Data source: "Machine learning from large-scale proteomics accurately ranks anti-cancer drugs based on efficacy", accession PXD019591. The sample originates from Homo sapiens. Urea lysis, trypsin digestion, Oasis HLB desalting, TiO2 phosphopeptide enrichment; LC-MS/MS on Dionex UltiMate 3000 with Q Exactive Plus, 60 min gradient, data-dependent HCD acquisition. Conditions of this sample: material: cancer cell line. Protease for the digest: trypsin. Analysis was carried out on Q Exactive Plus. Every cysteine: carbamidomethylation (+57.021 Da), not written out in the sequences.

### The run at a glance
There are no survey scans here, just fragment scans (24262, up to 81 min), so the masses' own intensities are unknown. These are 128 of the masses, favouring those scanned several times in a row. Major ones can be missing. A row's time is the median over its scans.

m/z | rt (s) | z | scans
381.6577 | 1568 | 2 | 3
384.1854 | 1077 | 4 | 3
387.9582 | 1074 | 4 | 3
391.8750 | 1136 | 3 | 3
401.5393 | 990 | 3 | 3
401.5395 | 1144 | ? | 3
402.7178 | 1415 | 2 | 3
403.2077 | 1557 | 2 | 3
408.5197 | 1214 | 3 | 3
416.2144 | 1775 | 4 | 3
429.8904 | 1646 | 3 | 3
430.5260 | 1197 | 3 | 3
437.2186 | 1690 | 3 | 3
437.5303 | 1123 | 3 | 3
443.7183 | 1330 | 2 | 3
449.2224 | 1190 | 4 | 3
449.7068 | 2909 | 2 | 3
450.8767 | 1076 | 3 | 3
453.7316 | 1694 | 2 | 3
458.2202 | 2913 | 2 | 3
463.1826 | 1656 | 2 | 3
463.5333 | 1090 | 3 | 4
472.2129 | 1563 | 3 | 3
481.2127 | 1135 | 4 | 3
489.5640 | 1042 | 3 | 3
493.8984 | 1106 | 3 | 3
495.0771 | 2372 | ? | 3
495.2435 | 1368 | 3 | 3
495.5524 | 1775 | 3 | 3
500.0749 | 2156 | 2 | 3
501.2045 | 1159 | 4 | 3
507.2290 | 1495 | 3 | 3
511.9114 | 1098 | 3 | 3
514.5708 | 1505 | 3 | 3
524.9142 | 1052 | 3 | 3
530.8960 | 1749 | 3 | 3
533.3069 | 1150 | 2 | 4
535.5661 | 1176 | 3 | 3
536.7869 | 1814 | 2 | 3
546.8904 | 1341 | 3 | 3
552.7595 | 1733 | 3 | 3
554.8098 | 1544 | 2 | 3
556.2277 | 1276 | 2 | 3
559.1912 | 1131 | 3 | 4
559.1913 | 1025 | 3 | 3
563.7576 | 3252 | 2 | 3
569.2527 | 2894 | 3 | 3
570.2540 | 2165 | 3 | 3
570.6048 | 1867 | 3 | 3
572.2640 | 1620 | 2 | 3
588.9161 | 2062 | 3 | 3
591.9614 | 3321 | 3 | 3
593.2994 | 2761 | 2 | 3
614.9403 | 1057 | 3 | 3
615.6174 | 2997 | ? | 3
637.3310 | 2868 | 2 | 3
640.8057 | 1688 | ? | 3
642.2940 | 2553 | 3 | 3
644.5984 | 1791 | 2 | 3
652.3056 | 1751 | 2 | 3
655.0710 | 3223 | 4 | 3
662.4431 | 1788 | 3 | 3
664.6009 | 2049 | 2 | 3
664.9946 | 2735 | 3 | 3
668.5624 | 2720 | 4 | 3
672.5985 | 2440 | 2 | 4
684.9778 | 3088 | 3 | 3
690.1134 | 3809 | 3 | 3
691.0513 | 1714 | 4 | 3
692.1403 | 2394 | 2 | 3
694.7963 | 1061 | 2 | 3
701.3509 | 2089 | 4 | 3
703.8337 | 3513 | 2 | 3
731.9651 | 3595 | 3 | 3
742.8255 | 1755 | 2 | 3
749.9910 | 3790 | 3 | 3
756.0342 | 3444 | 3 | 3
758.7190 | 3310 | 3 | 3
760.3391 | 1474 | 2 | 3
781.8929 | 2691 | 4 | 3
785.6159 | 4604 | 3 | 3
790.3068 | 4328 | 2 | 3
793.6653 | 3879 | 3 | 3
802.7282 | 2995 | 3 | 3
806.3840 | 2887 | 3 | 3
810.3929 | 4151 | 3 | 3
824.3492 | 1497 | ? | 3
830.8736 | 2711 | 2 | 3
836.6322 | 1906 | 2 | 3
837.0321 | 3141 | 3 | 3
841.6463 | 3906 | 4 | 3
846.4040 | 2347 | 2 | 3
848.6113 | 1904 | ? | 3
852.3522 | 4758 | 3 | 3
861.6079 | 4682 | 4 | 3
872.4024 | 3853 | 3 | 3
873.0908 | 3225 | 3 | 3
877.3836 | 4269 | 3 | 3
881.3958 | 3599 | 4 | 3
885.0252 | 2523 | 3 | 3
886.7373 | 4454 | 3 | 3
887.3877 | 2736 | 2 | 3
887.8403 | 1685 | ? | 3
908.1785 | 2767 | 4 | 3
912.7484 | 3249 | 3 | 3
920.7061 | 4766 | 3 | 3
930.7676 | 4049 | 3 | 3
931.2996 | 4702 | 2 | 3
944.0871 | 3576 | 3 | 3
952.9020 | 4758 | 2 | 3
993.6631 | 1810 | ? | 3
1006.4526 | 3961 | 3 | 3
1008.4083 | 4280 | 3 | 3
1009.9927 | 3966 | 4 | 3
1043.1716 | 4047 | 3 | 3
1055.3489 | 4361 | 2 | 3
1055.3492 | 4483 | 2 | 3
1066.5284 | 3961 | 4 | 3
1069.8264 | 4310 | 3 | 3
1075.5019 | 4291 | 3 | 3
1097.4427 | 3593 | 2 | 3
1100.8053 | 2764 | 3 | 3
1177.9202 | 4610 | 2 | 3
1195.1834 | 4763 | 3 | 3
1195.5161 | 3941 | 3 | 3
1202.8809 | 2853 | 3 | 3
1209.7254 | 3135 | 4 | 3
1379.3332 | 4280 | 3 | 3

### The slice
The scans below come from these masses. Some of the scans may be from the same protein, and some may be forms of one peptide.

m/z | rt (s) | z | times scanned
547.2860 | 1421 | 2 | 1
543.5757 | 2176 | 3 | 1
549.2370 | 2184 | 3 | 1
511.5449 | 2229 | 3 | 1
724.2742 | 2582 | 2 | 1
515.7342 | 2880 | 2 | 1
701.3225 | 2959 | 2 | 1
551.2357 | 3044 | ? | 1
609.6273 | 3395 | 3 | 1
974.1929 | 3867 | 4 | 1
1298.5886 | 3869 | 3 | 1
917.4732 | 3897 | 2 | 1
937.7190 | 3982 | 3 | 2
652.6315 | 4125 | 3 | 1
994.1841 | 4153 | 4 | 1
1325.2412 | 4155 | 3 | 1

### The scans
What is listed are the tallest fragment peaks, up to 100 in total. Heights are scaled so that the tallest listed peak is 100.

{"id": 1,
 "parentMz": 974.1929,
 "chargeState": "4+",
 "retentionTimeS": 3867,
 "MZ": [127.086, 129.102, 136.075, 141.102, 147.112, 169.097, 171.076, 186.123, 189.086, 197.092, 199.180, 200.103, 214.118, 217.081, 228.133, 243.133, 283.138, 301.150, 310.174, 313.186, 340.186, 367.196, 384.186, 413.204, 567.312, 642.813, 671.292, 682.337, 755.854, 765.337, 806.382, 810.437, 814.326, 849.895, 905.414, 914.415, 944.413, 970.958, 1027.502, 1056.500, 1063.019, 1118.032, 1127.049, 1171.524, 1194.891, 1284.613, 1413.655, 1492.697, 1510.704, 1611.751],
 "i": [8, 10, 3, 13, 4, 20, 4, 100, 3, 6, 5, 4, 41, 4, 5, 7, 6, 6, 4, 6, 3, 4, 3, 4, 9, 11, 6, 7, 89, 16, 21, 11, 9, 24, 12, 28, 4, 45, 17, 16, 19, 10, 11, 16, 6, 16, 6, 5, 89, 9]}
Sequences that fit:
  NVSTGS[+79.9663]AENEEKSEVQAIIESTPELDMDKDLSGYK [45%]
  NVSTGSAENEEKS[+79.9663]EVQAIIESTPELDMDKDLSGYK [40%]
  NVST[+79.9663]GSAENEEKSEVQAIIESTPELDMDKDLSGYK [10%]
The peaks do not settle the modification site.
Peak assignments for the first candidate: y(1)-H2O 129.102, Y immonium 136.075, y(1) 147.112, internal-ST-H2O 171.076, a(2) 186.123, internal-ST 189.086, b(2)-NH3 197.092, internal-QA 200.103, b(2) 214.118, internal-SE 217.081, internal-VQ 228.133, internal-IE 243.133, b(3)-H2O 283.138, b(3) 301.150, y(2) 310.174, internal-QAI 313.186, internal-PEL 340.186, y(3) 367.196, b(4)-H2O 384.186, y(5) 567.312, y(11)++ 642.813, y(6) 682.337, y(13)++ 755.854, y(14)++ 806.382, y(7) 810.437, y(15)++ 849.895, y(16)-H2O++ 905.414, y(16)++ 914.415, y(17)++ 970.958, y(18)++ 1027.502, y(9) 1056.500, y(19)++ 1063.019, y(20)-H2O++ 1118.032, y(20)++ 1127.049, y(10) 1171.524, y(11) 1284.613, y(12) 1413.655, y(13)-H2O 1492.697, y(13) 1510.704, y(14) 1611.751

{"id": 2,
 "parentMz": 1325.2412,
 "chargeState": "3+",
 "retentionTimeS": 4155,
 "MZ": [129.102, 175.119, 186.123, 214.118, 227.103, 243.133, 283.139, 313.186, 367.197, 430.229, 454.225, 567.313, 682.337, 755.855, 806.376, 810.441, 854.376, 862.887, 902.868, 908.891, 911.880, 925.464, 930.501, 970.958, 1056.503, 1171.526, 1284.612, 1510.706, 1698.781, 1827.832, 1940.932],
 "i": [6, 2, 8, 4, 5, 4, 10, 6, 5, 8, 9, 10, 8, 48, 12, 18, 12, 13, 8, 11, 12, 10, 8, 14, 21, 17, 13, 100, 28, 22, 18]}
Sequences that fit:
  NVS[+79.9663]TGSAENEEKS[+79.9663]EVQAIIESTPELDMDKDLSGYK [30%]
  NVS[+79.9663]TGS[+79.9663]AENEEKSEVQAIIESTPELDMDKDLSGYK [25%]
  NVSTGS[+79.9663]AENEEKS[+79.9663]EVQAIIESTPELDMDKDLSGYK [20%]
  NVS[+79.9663]T[+79.9663]GSAENEEKSEVQAIIESTPELDMDKDLSGYK [10%]
The peaks do not settle the modification site.
Peak assignments for the first candidate: y(1)-H2O 129.102, a(2) 186.123, b(2) 214.118, internal-PE 227.103, internal-IE 243.133, b(3)-H3PO4 283.139, internal-QAI 313.186, y(3) 367.197, y(4) 454.225, y(5) 567.313, y(6) 682.337, y(13)++ 755.855, y(14)++ 806.376, y(7) 810.441, b(17)-H3PO4++ 911.880, y(8) 925.464, y(17)++ 970.958, y(9) 1056.503, y(10) 1171.526, y(11) 1284.612, y(13) 1510.706, y(15) 1698.781, y(16) 1827.832, y(17) 1940.932

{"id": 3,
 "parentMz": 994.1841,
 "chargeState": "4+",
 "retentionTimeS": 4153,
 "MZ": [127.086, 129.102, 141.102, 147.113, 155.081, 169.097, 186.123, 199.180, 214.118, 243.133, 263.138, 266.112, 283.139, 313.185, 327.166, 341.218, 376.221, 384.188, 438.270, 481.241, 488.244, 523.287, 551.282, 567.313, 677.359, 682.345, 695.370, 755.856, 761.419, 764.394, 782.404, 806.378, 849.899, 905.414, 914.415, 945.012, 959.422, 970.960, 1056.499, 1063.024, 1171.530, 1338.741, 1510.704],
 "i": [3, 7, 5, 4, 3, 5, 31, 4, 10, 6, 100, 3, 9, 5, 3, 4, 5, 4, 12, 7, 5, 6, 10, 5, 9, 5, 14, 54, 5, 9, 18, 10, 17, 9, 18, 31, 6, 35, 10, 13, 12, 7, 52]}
Sequences that fit:
  NVS[+79.9663]TGSAENEEKS[+79.9663]EVQAIIESTPELDMDKDLSGYK [30%]
  NVS[+79.9663]TGS[+79.9663]AENEEKSEVQAIIESTPELDMDKDLSGYK [30%]
  NVSTGS[+79.9663]AENEEKS[+79.9663]EVQAIIESTPELDMDKDLSGYK [10%]
The peaks do not settle the modification site.
Peak assignments for the first candidate: y(1)-H2O 129.102, y(1) 147.113, a(2) 186.123, b(2) 214.118, internal-IE 243.133, b(3)-H3PO4 283.139, internal-QAI 313.185, b(4)-H3PO4 384.188, y(5) 567.313, y(6) 682.345, y(13)++ 755.856, y(14)++ 806.378, y(15)++ 849.899, y(16)-H2O++ 905.414, y(16)++ 914.415, y(17)++ 970.960, y(9) 1056.499, y(19)++ 1063.024, y(10) 1171.530, y(13) 1510.704

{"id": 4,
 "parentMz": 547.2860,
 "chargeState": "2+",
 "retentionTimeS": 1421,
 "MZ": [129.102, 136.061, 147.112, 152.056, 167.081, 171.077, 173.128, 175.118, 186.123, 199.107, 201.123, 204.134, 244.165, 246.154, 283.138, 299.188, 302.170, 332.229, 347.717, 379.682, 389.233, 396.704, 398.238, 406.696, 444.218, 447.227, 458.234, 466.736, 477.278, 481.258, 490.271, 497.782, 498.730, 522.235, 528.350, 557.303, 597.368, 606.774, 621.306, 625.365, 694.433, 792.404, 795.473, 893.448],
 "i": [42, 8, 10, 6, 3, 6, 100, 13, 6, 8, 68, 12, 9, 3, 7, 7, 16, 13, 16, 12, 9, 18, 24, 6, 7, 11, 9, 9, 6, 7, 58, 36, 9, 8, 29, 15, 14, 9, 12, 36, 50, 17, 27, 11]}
Sequences that fit:
  TVTPS[+79.9663]PVKGK [99%]
Peak assignments: y(1)-H2O 129.102, y(1) 147.112, a(2) 173.128, y(2)-H2O 186.123, internal-TP 199.107, b(2) 201.123, y(2) 204.134, y(6)-H3PO4++ 299.188, b(3) 302.170, y(3) 332.229, y(7)-H3PO4++ 347.717, y(7)++ 396.704, y(8)-H3PO4++ 398.238, y(8)++ 447.227, y(5) 528.350, y(6)-H3PO4 597.368, y(7) 792.404, y(8)-H3PO4 795.473, y(8) 893.448

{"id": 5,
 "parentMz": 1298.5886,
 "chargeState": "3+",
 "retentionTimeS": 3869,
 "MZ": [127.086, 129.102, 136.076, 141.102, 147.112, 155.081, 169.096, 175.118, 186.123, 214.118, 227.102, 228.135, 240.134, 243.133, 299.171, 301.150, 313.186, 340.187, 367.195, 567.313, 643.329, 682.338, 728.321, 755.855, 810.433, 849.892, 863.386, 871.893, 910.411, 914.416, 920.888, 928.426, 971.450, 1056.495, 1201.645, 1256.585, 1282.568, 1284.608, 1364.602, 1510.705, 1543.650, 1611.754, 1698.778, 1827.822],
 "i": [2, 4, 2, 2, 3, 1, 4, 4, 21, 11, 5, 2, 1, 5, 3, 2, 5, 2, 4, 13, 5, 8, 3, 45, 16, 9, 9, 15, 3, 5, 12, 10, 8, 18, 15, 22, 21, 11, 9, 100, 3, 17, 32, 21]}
Sequences that fit:
  NVSTGS[+79.9663]AENEEKSEVQAIIESTPELDMDKDLSGYK [40%]
  NVST[+79.9663]GSAENEEKSEVQAIIESTPELDMDKDLSGYK [25%]
  NVSTGSAENEEKS[+79.9663]EVQAIIESTPELDMDKDLSGYK [20%]
The peaks do not settle the modification site.
Peak assignments for the first candidate: y(1)-H2O 129.102, Y immonium 136.076, y(1) 147.112, a(2) 186.123, b(2) 214.118, internal-PE 227.102, internal-VQ 228.135, internal-IE 243.133, internal-VQA 299.171, b(3) 301.150, internal-QAI 313.186, internal-PEL 340.187, y(3) 367.195, y(5) 567.313, y(6) 682.338, b(8)-H3PO4 728.321, y(13)++ 755.855, y(7) 810.433, y(15)++ 849.892, b(17)-H3PO4++ 871.893, y(16)++ 914.416, b(17)++ 920.888, b(18)-H3PO4++ 928.426, y(9) 1056.495, b(24)-H3PO4++ 1256.585, y(11) 1284.608, y(13) 1510.705, y(14) 1611.754, y(15) 1698.778, y(16) 1827.822

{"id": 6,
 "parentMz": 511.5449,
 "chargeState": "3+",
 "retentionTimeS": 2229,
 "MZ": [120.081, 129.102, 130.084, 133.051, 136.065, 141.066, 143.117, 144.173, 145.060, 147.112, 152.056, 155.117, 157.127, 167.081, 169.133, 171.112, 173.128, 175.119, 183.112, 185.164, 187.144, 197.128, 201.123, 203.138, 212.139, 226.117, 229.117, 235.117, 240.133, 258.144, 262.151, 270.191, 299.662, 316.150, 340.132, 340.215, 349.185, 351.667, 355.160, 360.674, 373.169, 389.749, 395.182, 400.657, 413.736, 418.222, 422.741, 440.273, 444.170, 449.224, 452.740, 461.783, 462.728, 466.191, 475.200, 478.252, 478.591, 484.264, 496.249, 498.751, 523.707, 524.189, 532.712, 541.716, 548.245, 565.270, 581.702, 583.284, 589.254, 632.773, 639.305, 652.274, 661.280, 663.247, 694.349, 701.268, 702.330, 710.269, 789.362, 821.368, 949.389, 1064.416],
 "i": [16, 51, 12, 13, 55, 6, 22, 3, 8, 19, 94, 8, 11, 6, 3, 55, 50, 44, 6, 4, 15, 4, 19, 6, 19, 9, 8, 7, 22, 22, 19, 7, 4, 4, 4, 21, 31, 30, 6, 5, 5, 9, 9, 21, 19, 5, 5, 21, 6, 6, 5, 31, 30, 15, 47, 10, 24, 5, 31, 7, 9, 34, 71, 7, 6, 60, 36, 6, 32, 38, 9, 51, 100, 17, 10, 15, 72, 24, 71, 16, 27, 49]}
Sequences that fit:
  LGSLDCSHS[+79.9663]FSSR [99%]
Peak assignments: F immonium 120.081, a(2) 143.117, internal-GS 145.060, b(2) 171.112, internal-SL-CO 173.128, y(1) 175.119, internal-SL-H2O 183.112, internal-SL 201.123, internal-LD 229.117, b(3)-H2O 240.133, b(3) 258.144, y(2) 262.151, internal-SLD 316.150, y(3) 349.185, y(6)-H3PO4++ 351.667, internal-GSLD 373.169, y(7)-H3PO4++ 395.182, y(6)++ 400.657, y(7)++ 444.170, y(8)-H3PO4++ 475.200, y(4) 496.249, y(8)++ 524.189, y(9)-H3PO4++ 532.712, y(5)-H3PO4 565.270, y(9)++ 581.702, y(10)-H3PO4++ 589.254, y(11)-H3PO4++ 632.773, y(12)-H3PO4++ 661.280, y(5) 663.247, y(12)-H2O++ 701.268, y(6)-H3PO4 702.330, y(12)++ 710.269, y(7)-H3PO4 789.362, y(8)-H3PO4 949.389, y(9)-H3PO4 1064.416

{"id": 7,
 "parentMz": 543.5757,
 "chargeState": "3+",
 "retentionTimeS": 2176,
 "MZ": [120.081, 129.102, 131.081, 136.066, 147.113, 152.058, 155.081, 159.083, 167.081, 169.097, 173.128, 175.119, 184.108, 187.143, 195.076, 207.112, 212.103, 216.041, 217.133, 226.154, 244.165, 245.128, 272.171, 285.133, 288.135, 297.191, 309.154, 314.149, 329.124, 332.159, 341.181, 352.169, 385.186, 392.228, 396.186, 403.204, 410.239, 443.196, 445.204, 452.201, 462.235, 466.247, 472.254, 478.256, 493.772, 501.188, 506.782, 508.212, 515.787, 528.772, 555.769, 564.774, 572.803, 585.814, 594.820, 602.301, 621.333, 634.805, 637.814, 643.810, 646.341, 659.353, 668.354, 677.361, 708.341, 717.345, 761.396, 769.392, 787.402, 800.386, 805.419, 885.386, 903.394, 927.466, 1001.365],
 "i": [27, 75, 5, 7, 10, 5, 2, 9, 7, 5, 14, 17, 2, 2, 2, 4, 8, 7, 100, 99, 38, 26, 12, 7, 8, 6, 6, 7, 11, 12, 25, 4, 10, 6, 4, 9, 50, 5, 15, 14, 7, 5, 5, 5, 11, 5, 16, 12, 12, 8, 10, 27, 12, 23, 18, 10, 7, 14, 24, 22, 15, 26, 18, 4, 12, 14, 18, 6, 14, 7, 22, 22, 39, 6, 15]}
Sequences that fit:
  KKY[+79.9663]PEYGS[+79.9663]LDLR [30%]
  KKYPEY[+79.9663]GS[+79.9663]LDLR [10%]
  KKY[+79.9663]PEY[+79.9663]GSLDLR [5%]
The peaks do not settle the modification site.
Peak assignments for the first candidate: b(2)++ 129.102, y(1) 175.119, Y(ph) immonium 216.041, y(7)-H2O++ 443.196, y(7)++ 452.201, b(8)-H3PO4++ 508.212, y(7)-H3PO4 805.419, y(7)-H2O 885.386, y(7) 903.394

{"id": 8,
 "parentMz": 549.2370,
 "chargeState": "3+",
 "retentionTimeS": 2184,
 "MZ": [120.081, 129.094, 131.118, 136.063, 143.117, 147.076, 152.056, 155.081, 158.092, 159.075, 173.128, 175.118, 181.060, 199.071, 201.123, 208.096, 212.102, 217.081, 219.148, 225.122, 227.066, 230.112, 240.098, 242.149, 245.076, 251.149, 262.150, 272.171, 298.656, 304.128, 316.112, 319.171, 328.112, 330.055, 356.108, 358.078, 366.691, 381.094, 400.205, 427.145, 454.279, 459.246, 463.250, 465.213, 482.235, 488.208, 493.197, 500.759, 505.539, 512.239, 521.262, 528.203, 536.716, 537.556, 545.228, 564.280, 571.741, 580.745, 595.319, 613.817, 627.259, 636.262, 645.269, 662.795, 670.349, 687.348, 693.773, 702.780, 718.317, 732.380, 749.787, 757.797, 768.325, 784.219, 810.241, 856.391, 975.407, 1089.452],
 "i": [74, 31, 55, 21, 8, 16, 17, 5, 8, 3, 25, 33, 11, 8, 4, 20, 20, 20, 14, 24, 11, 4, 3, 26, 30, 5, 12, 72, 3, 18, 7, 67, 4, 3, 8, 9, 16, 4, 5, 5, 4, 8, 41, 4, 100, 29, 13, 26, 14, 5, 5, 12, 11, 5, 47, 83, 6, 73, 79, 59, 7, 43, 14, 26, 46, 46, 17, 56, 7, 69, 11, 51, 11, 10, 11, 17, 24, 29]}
Sequences that fit:
  LQDEANY[+79.9663]HLYGSR [99%]
Peak assignments: y(1)-NH3 158.092, y(1) 175.118, internal-DE-CO 217.081, b(2)-NH3 225.122, internal-DE-H2O 227.066, b(2) 242.149, internal-DE 245.076, internal-HL 251.149, y(2) 262.150, internal-DEA 316.112, y(3) 319.171, internal-NY[+79.9663] 358.078, y(6)++ 366.691, internal-Y[+79.9663]H 381.094, y(4)-NH3 465.213, y(4) 482.235, y(7)++ 488.208, y(8)-NH3++ 536.716, y(8)++ 545.228, y(9)-H2O++ 571.741, y(9)++ 580.745, y(5) 595.319, y(10)-H2O++ 636.262, y(10)++ 645.269, y(11)-H2O++ 693.773, y(11)++ 702.780, y(6) 732.380, y(12)-H2O++ 757.797, y(7) 975.407, y(8) 1089.452

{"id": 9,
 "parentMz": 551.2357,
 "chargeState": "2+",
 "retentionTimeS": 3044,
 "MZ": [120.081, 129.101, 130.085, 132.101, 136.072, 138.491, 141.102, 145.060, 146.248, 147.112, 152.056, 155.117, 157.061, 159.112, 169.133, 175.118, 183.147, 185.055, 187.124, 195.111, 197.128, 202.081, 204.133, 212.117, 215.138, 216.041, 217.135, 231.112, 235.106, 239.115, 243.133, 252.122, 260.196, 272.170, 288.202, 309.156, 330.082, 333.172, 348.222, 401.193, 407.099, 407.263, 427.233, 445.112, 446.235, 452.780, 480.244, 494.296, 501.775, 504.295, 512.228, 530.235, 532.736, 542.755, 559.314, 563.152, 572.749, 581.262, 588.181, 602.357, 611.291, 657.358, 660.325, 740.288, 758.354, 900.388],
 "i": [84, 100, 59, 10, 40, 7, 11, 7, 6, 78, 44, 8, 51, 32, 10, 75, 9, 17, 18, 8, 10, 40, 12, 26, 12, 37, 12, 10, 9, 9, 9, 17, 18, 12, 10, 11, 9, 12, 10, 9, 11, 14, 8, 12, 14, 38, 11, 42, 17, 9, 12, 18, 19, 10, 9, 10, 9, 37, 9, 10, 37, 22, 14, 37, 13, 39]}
Sequences that fit:
  SNY[+79.9663]YSFIK [99%]
Peak assignments: F immonium 120.081, y(1)-H2O 129.101, y(1)-NH3 130.085, y(1) 147.112, b(2)-NH3 185.055, b(2) 202.081, Y(ph) immonium 216.041, y(2) 260.196, y(3) 407.263, b(3) 445.112, y(4) 494.296, y(5) 657.358, y(6) 900.388

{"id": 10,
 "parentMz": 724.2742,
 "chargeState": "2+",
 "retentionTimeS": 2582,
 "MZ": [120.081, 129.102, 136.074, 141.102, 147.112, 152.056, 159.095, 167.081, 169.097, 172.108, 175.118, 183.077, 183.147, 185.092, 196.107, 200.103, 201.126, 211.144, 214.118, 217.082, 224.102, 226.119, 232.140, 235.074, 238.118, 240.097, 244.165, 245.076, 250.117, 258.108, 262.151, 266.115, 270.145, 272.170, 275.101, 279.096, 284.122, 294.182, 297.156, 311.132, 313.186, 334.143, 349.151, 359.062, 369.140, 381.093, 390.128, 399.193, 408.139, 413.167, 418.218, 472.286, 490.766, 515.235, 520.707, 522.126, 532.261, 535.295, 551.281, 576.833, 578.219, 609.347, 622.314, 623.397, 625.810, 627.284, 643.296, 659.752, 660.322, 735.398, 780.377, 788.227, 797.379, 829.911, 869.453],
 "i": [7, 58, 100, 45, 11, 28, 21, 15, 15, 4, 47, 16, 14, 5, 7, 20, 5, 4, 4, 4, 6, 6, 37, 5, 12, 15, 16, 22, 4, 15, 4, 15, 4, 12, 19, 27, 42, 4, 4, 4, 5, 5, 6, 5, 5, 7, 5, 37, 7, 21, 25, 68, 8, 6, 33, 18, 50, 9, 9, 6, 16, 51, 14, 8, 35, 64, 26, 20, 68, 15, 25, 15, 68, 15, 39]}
Sequences that fit:
  [+42.0106]-SYDY[+79.9663]HQNWGR [99%]
Peak assignments: Y immonium 136.074, y(1) 175.118, y(2) 232.140, b(2)-H2O 275.101, b(3)-H2O 390.128, y(6)++ 399.193, b(3) 408.139, y(3) 418.218, y(4)-NH3 515.235, y(7)++ 520.707, internal-YDY[+79.9663] 522.126, y(4) 532.261, y(8)++ 578.219, y(5)-NH3 643.296, y(9)++ 659.752, y(5) 660.322, b(5) 788.227, y(6) 797.379

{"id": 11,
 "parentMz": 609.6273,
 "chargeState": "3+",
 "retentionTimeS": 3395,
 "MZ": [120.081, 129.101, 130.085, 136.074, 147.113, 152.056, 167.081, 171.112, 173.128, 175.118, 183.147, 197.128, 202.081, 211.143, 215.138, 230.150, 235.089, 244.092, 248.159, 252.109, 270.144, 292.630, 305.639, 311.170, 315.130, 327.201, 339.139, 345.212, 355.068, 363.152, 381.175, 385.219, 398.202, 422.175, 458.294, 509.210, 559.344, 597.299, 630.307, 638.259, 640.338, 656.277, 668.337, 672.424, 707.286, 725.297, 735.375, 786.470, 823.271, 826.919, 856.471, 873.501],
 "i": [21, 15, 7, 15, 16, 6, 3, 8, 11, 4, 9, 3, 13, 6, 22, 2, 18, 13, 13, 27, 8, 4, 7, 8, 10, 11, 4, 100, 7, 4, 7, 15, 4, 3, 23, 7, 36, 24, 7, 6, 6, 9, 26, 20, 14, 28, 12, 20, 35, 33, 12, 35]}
Sequences that fit:
  NHSTS[+79.9663]FSLSNLTLPTK [55%]
  NHST[+79.9663]SFSLSNLTLPTK [30%]
  NHSTSFS[+79.9663]LSNLTLPTK [10%]
The peaks do not settle the modification site.
Peak assignments for the first candidate: F immonium 120.081, y(1)-H2O 129.101, y(1)-NH3 130.085, y(1) 147.113, internal-LP-CO 183.147, internal-LT-H2O 197.128, internal-SN 202.081, internal-LP 211.143, internal-LT 215.138, y(2)-H2O 230.150, y(2) 248.159, b(2) 252.109, y(3)-H2O 327.201, b(3) 339.139, y(3) 345.212, b(4)-H2O 422.175, y(4) 458.294, b(5)-H3PO4 509.210, y(5) 559.344, b(6)-H3PO4 656.277, y(6) 672.424, y(7) 786.470, b(7)-H2O 823.271, y(8)-NH3 856.471, y(8) 873.501

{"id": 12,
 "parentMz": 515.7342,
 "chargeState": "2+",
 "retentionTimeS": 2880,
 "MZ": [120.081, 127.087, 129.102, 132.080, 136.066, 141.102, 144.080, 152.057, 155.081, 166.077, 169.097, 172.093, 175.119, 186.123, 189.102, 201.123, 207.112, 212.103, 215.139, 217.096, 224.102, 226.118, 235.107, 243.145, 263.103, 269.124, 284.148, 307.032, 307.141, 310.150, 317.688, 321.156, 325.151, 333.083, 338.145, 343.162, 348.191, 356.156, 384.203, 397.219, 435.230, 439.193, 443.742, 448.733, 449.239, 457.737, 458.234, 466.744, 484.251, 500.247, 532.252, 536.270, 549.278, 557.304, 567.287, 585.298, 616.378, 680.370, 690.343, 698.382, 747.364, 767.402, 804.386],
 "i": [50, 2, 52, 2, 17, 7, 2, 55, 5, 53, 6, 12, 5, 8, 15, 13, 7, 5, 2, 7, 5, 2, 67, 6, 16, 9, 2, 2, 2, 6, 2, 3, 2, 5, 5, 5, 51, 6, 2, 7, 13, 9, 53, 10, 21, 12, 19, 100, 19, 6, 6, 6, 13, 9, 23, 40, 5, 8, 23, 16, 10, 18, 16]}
Sequences that fit:
  KGGPGSTLS[+79.9663]F [99%]
Peak assignments: F immonium 120.081, internal-GP-CO 127.087, internal-GP 155.081, b(2)-NH3 169.097, b(2) 186.123, internal-GGP 212.103, internal-TL 215.139, b(3)-NH3 226.118, y(2)-H3PO4 235.107, b(3) 243.145, internal-GGPG 269.124, b(7)-H2O++ 284.148, y(2) 333.083, internal-PGST 343.162, y(3)-H3PO4 348.191, b(9)-H3PO4++ 384.203, b(5) 397.219, y(4)-H3PO4 449.239, prec-H3PO4++ 466.744, b(6) 484.251, y(5)-H3PO4 536.270, a(7) 557.304, b(7)-H2O 567.287, b(7) 585.298, b(8)-H2O 680.370, y(7)-H3PO4 690.343, b(8) 698.382, y(8)-H3PO4 747.364, b(9)-H3PO4 767.402, y(9)-H3PO4 804.386

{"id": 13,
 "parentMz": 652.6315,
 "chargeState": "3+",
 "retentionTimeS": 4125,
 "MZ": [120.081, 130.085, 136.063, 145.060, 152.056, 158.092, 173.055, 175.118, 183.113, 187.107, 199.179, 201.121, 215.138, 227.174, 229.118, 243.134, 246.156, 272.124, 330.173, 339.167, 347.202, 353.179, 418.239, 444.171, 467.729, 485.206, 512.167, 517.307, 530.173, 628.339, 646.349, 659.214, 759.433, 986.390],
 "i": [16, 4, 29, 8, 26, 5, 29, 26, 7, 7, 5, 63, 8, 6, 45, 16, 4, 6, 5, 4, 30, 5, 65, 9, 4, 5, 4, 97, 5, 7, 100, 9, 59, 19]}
Sequences that fit:
  DLVTDS[+79.9663]DEEILEVATAR [65%]
  DLVT[+79.9663]DSDEEILEVATAR [35%]
The peaks do not settle the modification site.
Peak assignments for the first candidate: y(1)-NH3 158.092, y(1) 175.118, internal-IL-CO 199.179, a(2) 201.121, internal-EI-CO 215.138, internal-IL 227.174, b(2) 229.118, internal-EI 243.134, y(2) 246.156, y(3)-NH3 330.173, y(3) 347.202, y(4) 418.239, y(5) 517.307, y(6)-H2O 628.339, y(6) 646.349, y(7) 759.433, b(9)-H3PO4 986.390

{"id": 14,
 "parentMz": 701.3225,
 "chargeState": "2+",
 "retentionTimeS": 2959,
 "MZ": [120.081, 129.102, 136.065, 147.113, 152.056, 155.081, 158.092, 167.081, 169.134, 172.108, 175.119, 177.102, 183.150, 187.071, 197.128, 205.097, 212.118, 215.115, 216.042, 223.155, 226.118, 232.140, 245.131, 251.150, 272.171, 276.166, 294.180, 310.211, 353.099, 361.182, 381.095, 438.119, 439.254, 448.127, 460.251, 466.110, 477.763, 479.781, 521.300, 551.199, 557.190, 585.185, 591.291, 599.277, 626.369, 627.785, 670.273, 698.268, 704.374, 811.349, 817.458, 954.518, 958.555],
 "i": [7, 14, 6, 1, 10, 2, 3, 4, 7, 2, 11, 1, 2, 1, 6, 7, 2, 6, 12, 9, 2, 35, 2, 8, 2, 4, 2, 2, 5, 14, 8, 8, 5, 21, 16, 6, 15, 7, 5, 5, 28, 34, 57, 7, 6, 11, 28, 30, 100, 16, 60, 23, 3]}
Sequences that fit:
  FGY[+79.9663]HIIMVEGR [99%]
Peak assignments: F immonium 120.081, y(1)-NH3 158.092, y(1) 175.119, a(2) 177.102, internal-EG 187.071, b(2) 205.097, y(2)-NH3 215.115, Y(ph) immonium 216.042, internal-HI-CO 223.155, y(2) 232.140, internal-IM 245.131, internal-HI 251.150, internal-Y[+79.9663]H-CO 353.099, y(3) 361.182, internal-Y[+79.9663]H 381.095, internal-GY[+79.9663]H 438.119, b(3) 448.127, y(4) 460.251, y(8)++ 477.763, internal-GY[+79.9663]HI 551.199, a(4) 557.190, b(4) 585.185, y(5) 591.291, y(9)++ 599.277, y(10)++ 627.785, a(5) 670.273, b(5) 698.268, y(6) 704.374, b(6) 811.349, y(7) 817.458, y(8) 954.518

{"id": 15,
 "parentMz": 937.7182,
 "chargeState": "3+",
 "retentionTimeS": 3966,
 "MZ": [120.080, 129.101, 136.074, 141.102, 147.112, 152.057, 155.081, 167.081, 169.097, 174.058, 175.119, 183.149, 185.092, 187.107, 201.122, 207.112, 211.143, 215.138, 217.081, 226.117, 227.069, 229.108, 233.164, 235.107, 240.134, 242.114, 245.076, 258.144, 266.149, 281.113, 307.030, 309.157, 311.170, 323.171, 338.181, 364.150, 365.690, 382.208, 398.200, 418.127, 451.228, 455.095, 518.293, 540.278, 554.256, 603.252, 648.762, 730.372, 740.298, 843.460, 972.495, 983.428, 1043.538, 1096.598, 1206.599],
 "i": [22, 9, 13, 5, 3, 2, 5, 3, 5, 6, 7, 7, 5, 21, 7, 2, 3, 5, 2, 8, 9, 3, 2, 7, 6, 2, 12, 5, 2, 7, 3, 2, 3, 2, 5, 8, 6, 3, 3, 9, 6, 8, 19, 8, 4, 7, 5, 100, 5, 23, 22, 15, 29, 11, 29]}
Sequences that fit:
  SHLSES[+79.9663]CSIES[+79.9663]DIYAEIPDETLR [40%]
  SHLSESCS[+79.9663]IES[+79.9663]DIYAEIPDETLR [40%]
The peaks do not settle the modification site.
Peak assignments for the first candidate: Y immonium 136.074, y(1) 175.119, internal-IP-CO 183.149, internal-LS 201.122, internal-YA-CO 207.112, internal-IP 211.143, internal-TL 215.138, internal-SE 217.081, internal-YA 235.107, internal-DE 245.076, b(3) 338.181, internal-YAE 364.150, y(6)++ 365.690, y(4) 518.293, b(5) 554.256, y(6) 730.372, y(7) 843.460, y(8) 972.495, b(9)-H3PO4 983.428, y(9) 1043.538, y(10) 1206.599

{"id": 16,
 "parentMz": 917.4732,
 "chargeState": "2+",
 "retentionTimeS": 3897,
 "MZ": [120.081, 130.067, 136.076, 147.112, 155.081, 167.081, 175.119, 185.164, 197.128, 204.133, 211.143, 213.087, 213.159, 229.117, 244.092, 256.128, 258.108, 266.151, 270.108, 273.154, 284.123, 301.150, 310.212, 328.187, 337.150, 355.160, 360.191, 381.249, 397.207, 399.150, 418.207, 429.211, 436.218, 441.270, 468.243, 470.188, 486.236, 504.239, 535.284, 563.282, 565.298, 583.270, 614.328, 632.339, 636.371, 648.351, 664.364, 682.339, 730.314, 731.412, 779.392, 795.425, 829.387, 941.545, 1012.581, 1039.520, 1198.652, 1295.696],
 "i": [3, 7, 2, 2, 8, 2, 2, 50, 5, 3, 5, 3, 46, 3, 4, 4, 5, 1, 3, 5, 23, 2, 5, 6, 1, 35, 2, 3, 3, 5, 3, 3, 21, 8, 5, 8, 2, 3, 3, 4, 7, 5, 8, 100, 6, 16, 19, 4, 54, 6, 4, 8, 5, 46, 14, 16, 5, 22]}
Sequences that fit:
  LVLDPGEAPLVPVYS[+79.9663]GK [99%]
Peak assignments: Y immonium 136.076, y(1) 147.112, internal-PG 155.081, a(2) 185.164, internal-VP 197.128, y(2) 204.133, internal-PL 211.143, internal-DP 213.087, b(2) 213.159, internal-LD 229.117, internal-GEA 258.108, internal-DPG 270.108, y(3)-H3PO4 273.154, internal-PGE 284.123, internal-PLV 310.212, internal-VLD 328.187, internal-PGEA 355.160, internal-PVY 360.191, internal-APLV 381.249, internal-DPGE 399.150, y(4)-H3PO4 436.218, b(4) 441.270, y(5)-H3PO4 535.284, internal-PGEAPL 565.298, y(6)-H3PO4 632.339, y(13)-H3PO4++ 648.351, y(6) 730.314, y(7)-H3PO4 731.412, b(8) 795.425, y(7) 829.387, y(9)-H3PO4 941.545, y(10)-H3PO4 1012.581, y(9) 1039.520, y(12)-H3PO4 1198.652, y(13)-H3PO4 1295.696

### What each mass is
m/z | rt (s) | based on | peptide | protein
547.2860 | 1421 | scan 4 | TVTPS[+79.9663]PVKGK | NUCKS1
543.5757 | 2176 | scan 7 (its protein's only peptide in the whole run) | KKY[+79.9663]PEYGS[+79.9663]LDLR (only a guess) | DEFB110, if the peptide is right (rests on one peptide)
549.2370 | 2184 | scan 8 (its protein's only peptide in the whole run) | LQDEANY[+79.9663]HLYGSR | RIPK1 (rests on one peptide)
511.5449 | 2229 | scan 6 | LGSLDCSHS[+79.9663]FSSR | TNRC6A
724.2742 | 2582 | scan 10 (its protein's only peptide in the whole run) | [+42.0106]-SYDY[+79.9663]HQNWGR | DHX36 (rests on one peptide)
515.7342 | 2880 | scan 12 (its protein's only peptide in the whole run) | KGGPGSTLS[+79.9663]F | TRIR (rests on one peptide)
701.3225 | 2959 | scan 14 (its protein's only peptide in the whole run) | FGY[+79.9663]HIIMVEGR | PIN4 (rests on one peptide)
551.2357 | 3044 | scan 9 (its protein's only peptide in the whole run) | SNY[+79.9663]YSFIK | ASPM (rests on one peptide)
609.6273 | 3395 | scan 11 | NHSTS[+79.9663]FSLSNLTLPTK (site uncertain) | MADD
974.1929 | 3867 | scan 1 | NVSTGS[+79.9663]AENEEKSEVQAIIESTPELDMDKDLSGYK (site uncertain) | SPAG9
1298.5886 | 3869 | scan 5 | NVSTGS[+79.9663]AENEEKSEVQAIIESTPELDMDKDLSGYK (site uncertain) | SPAG9
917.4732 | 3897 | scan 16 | LVLDPGEAPLVPVYS[+79.9663]GK | NFATC2IP
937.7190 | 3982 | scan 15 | SHLSES[+79.9663]CSIES[+79.9663]DIYAEIPDETLR (only a guess) | PTK2B, if the peptide is right
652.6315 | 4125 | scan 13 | DLVTDS[+79.9663]DEEILEVATAR (site uncertain) | NFATC2IP
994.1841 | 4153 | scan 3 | NVS[+79.9663]TGSAENEEKS[+79.9663]EVQAIIESTPELDMDKDLSGYK (only a guess) | SPAG9, if the peptide is right
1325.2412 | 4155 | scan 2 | NVS[+79.9663]TGSAENEEKS[+79.9663]EVQAIIESTPELDMDKDLSGYK (site uncertain) | SPAG9

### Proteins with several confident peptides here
- Scans 13 and 16: 2 peptides of NFATC2-interacting protein (NFATC2IP, Q8NCF5). These scans cover residues 49-65 and 113-129 of its 419 residues.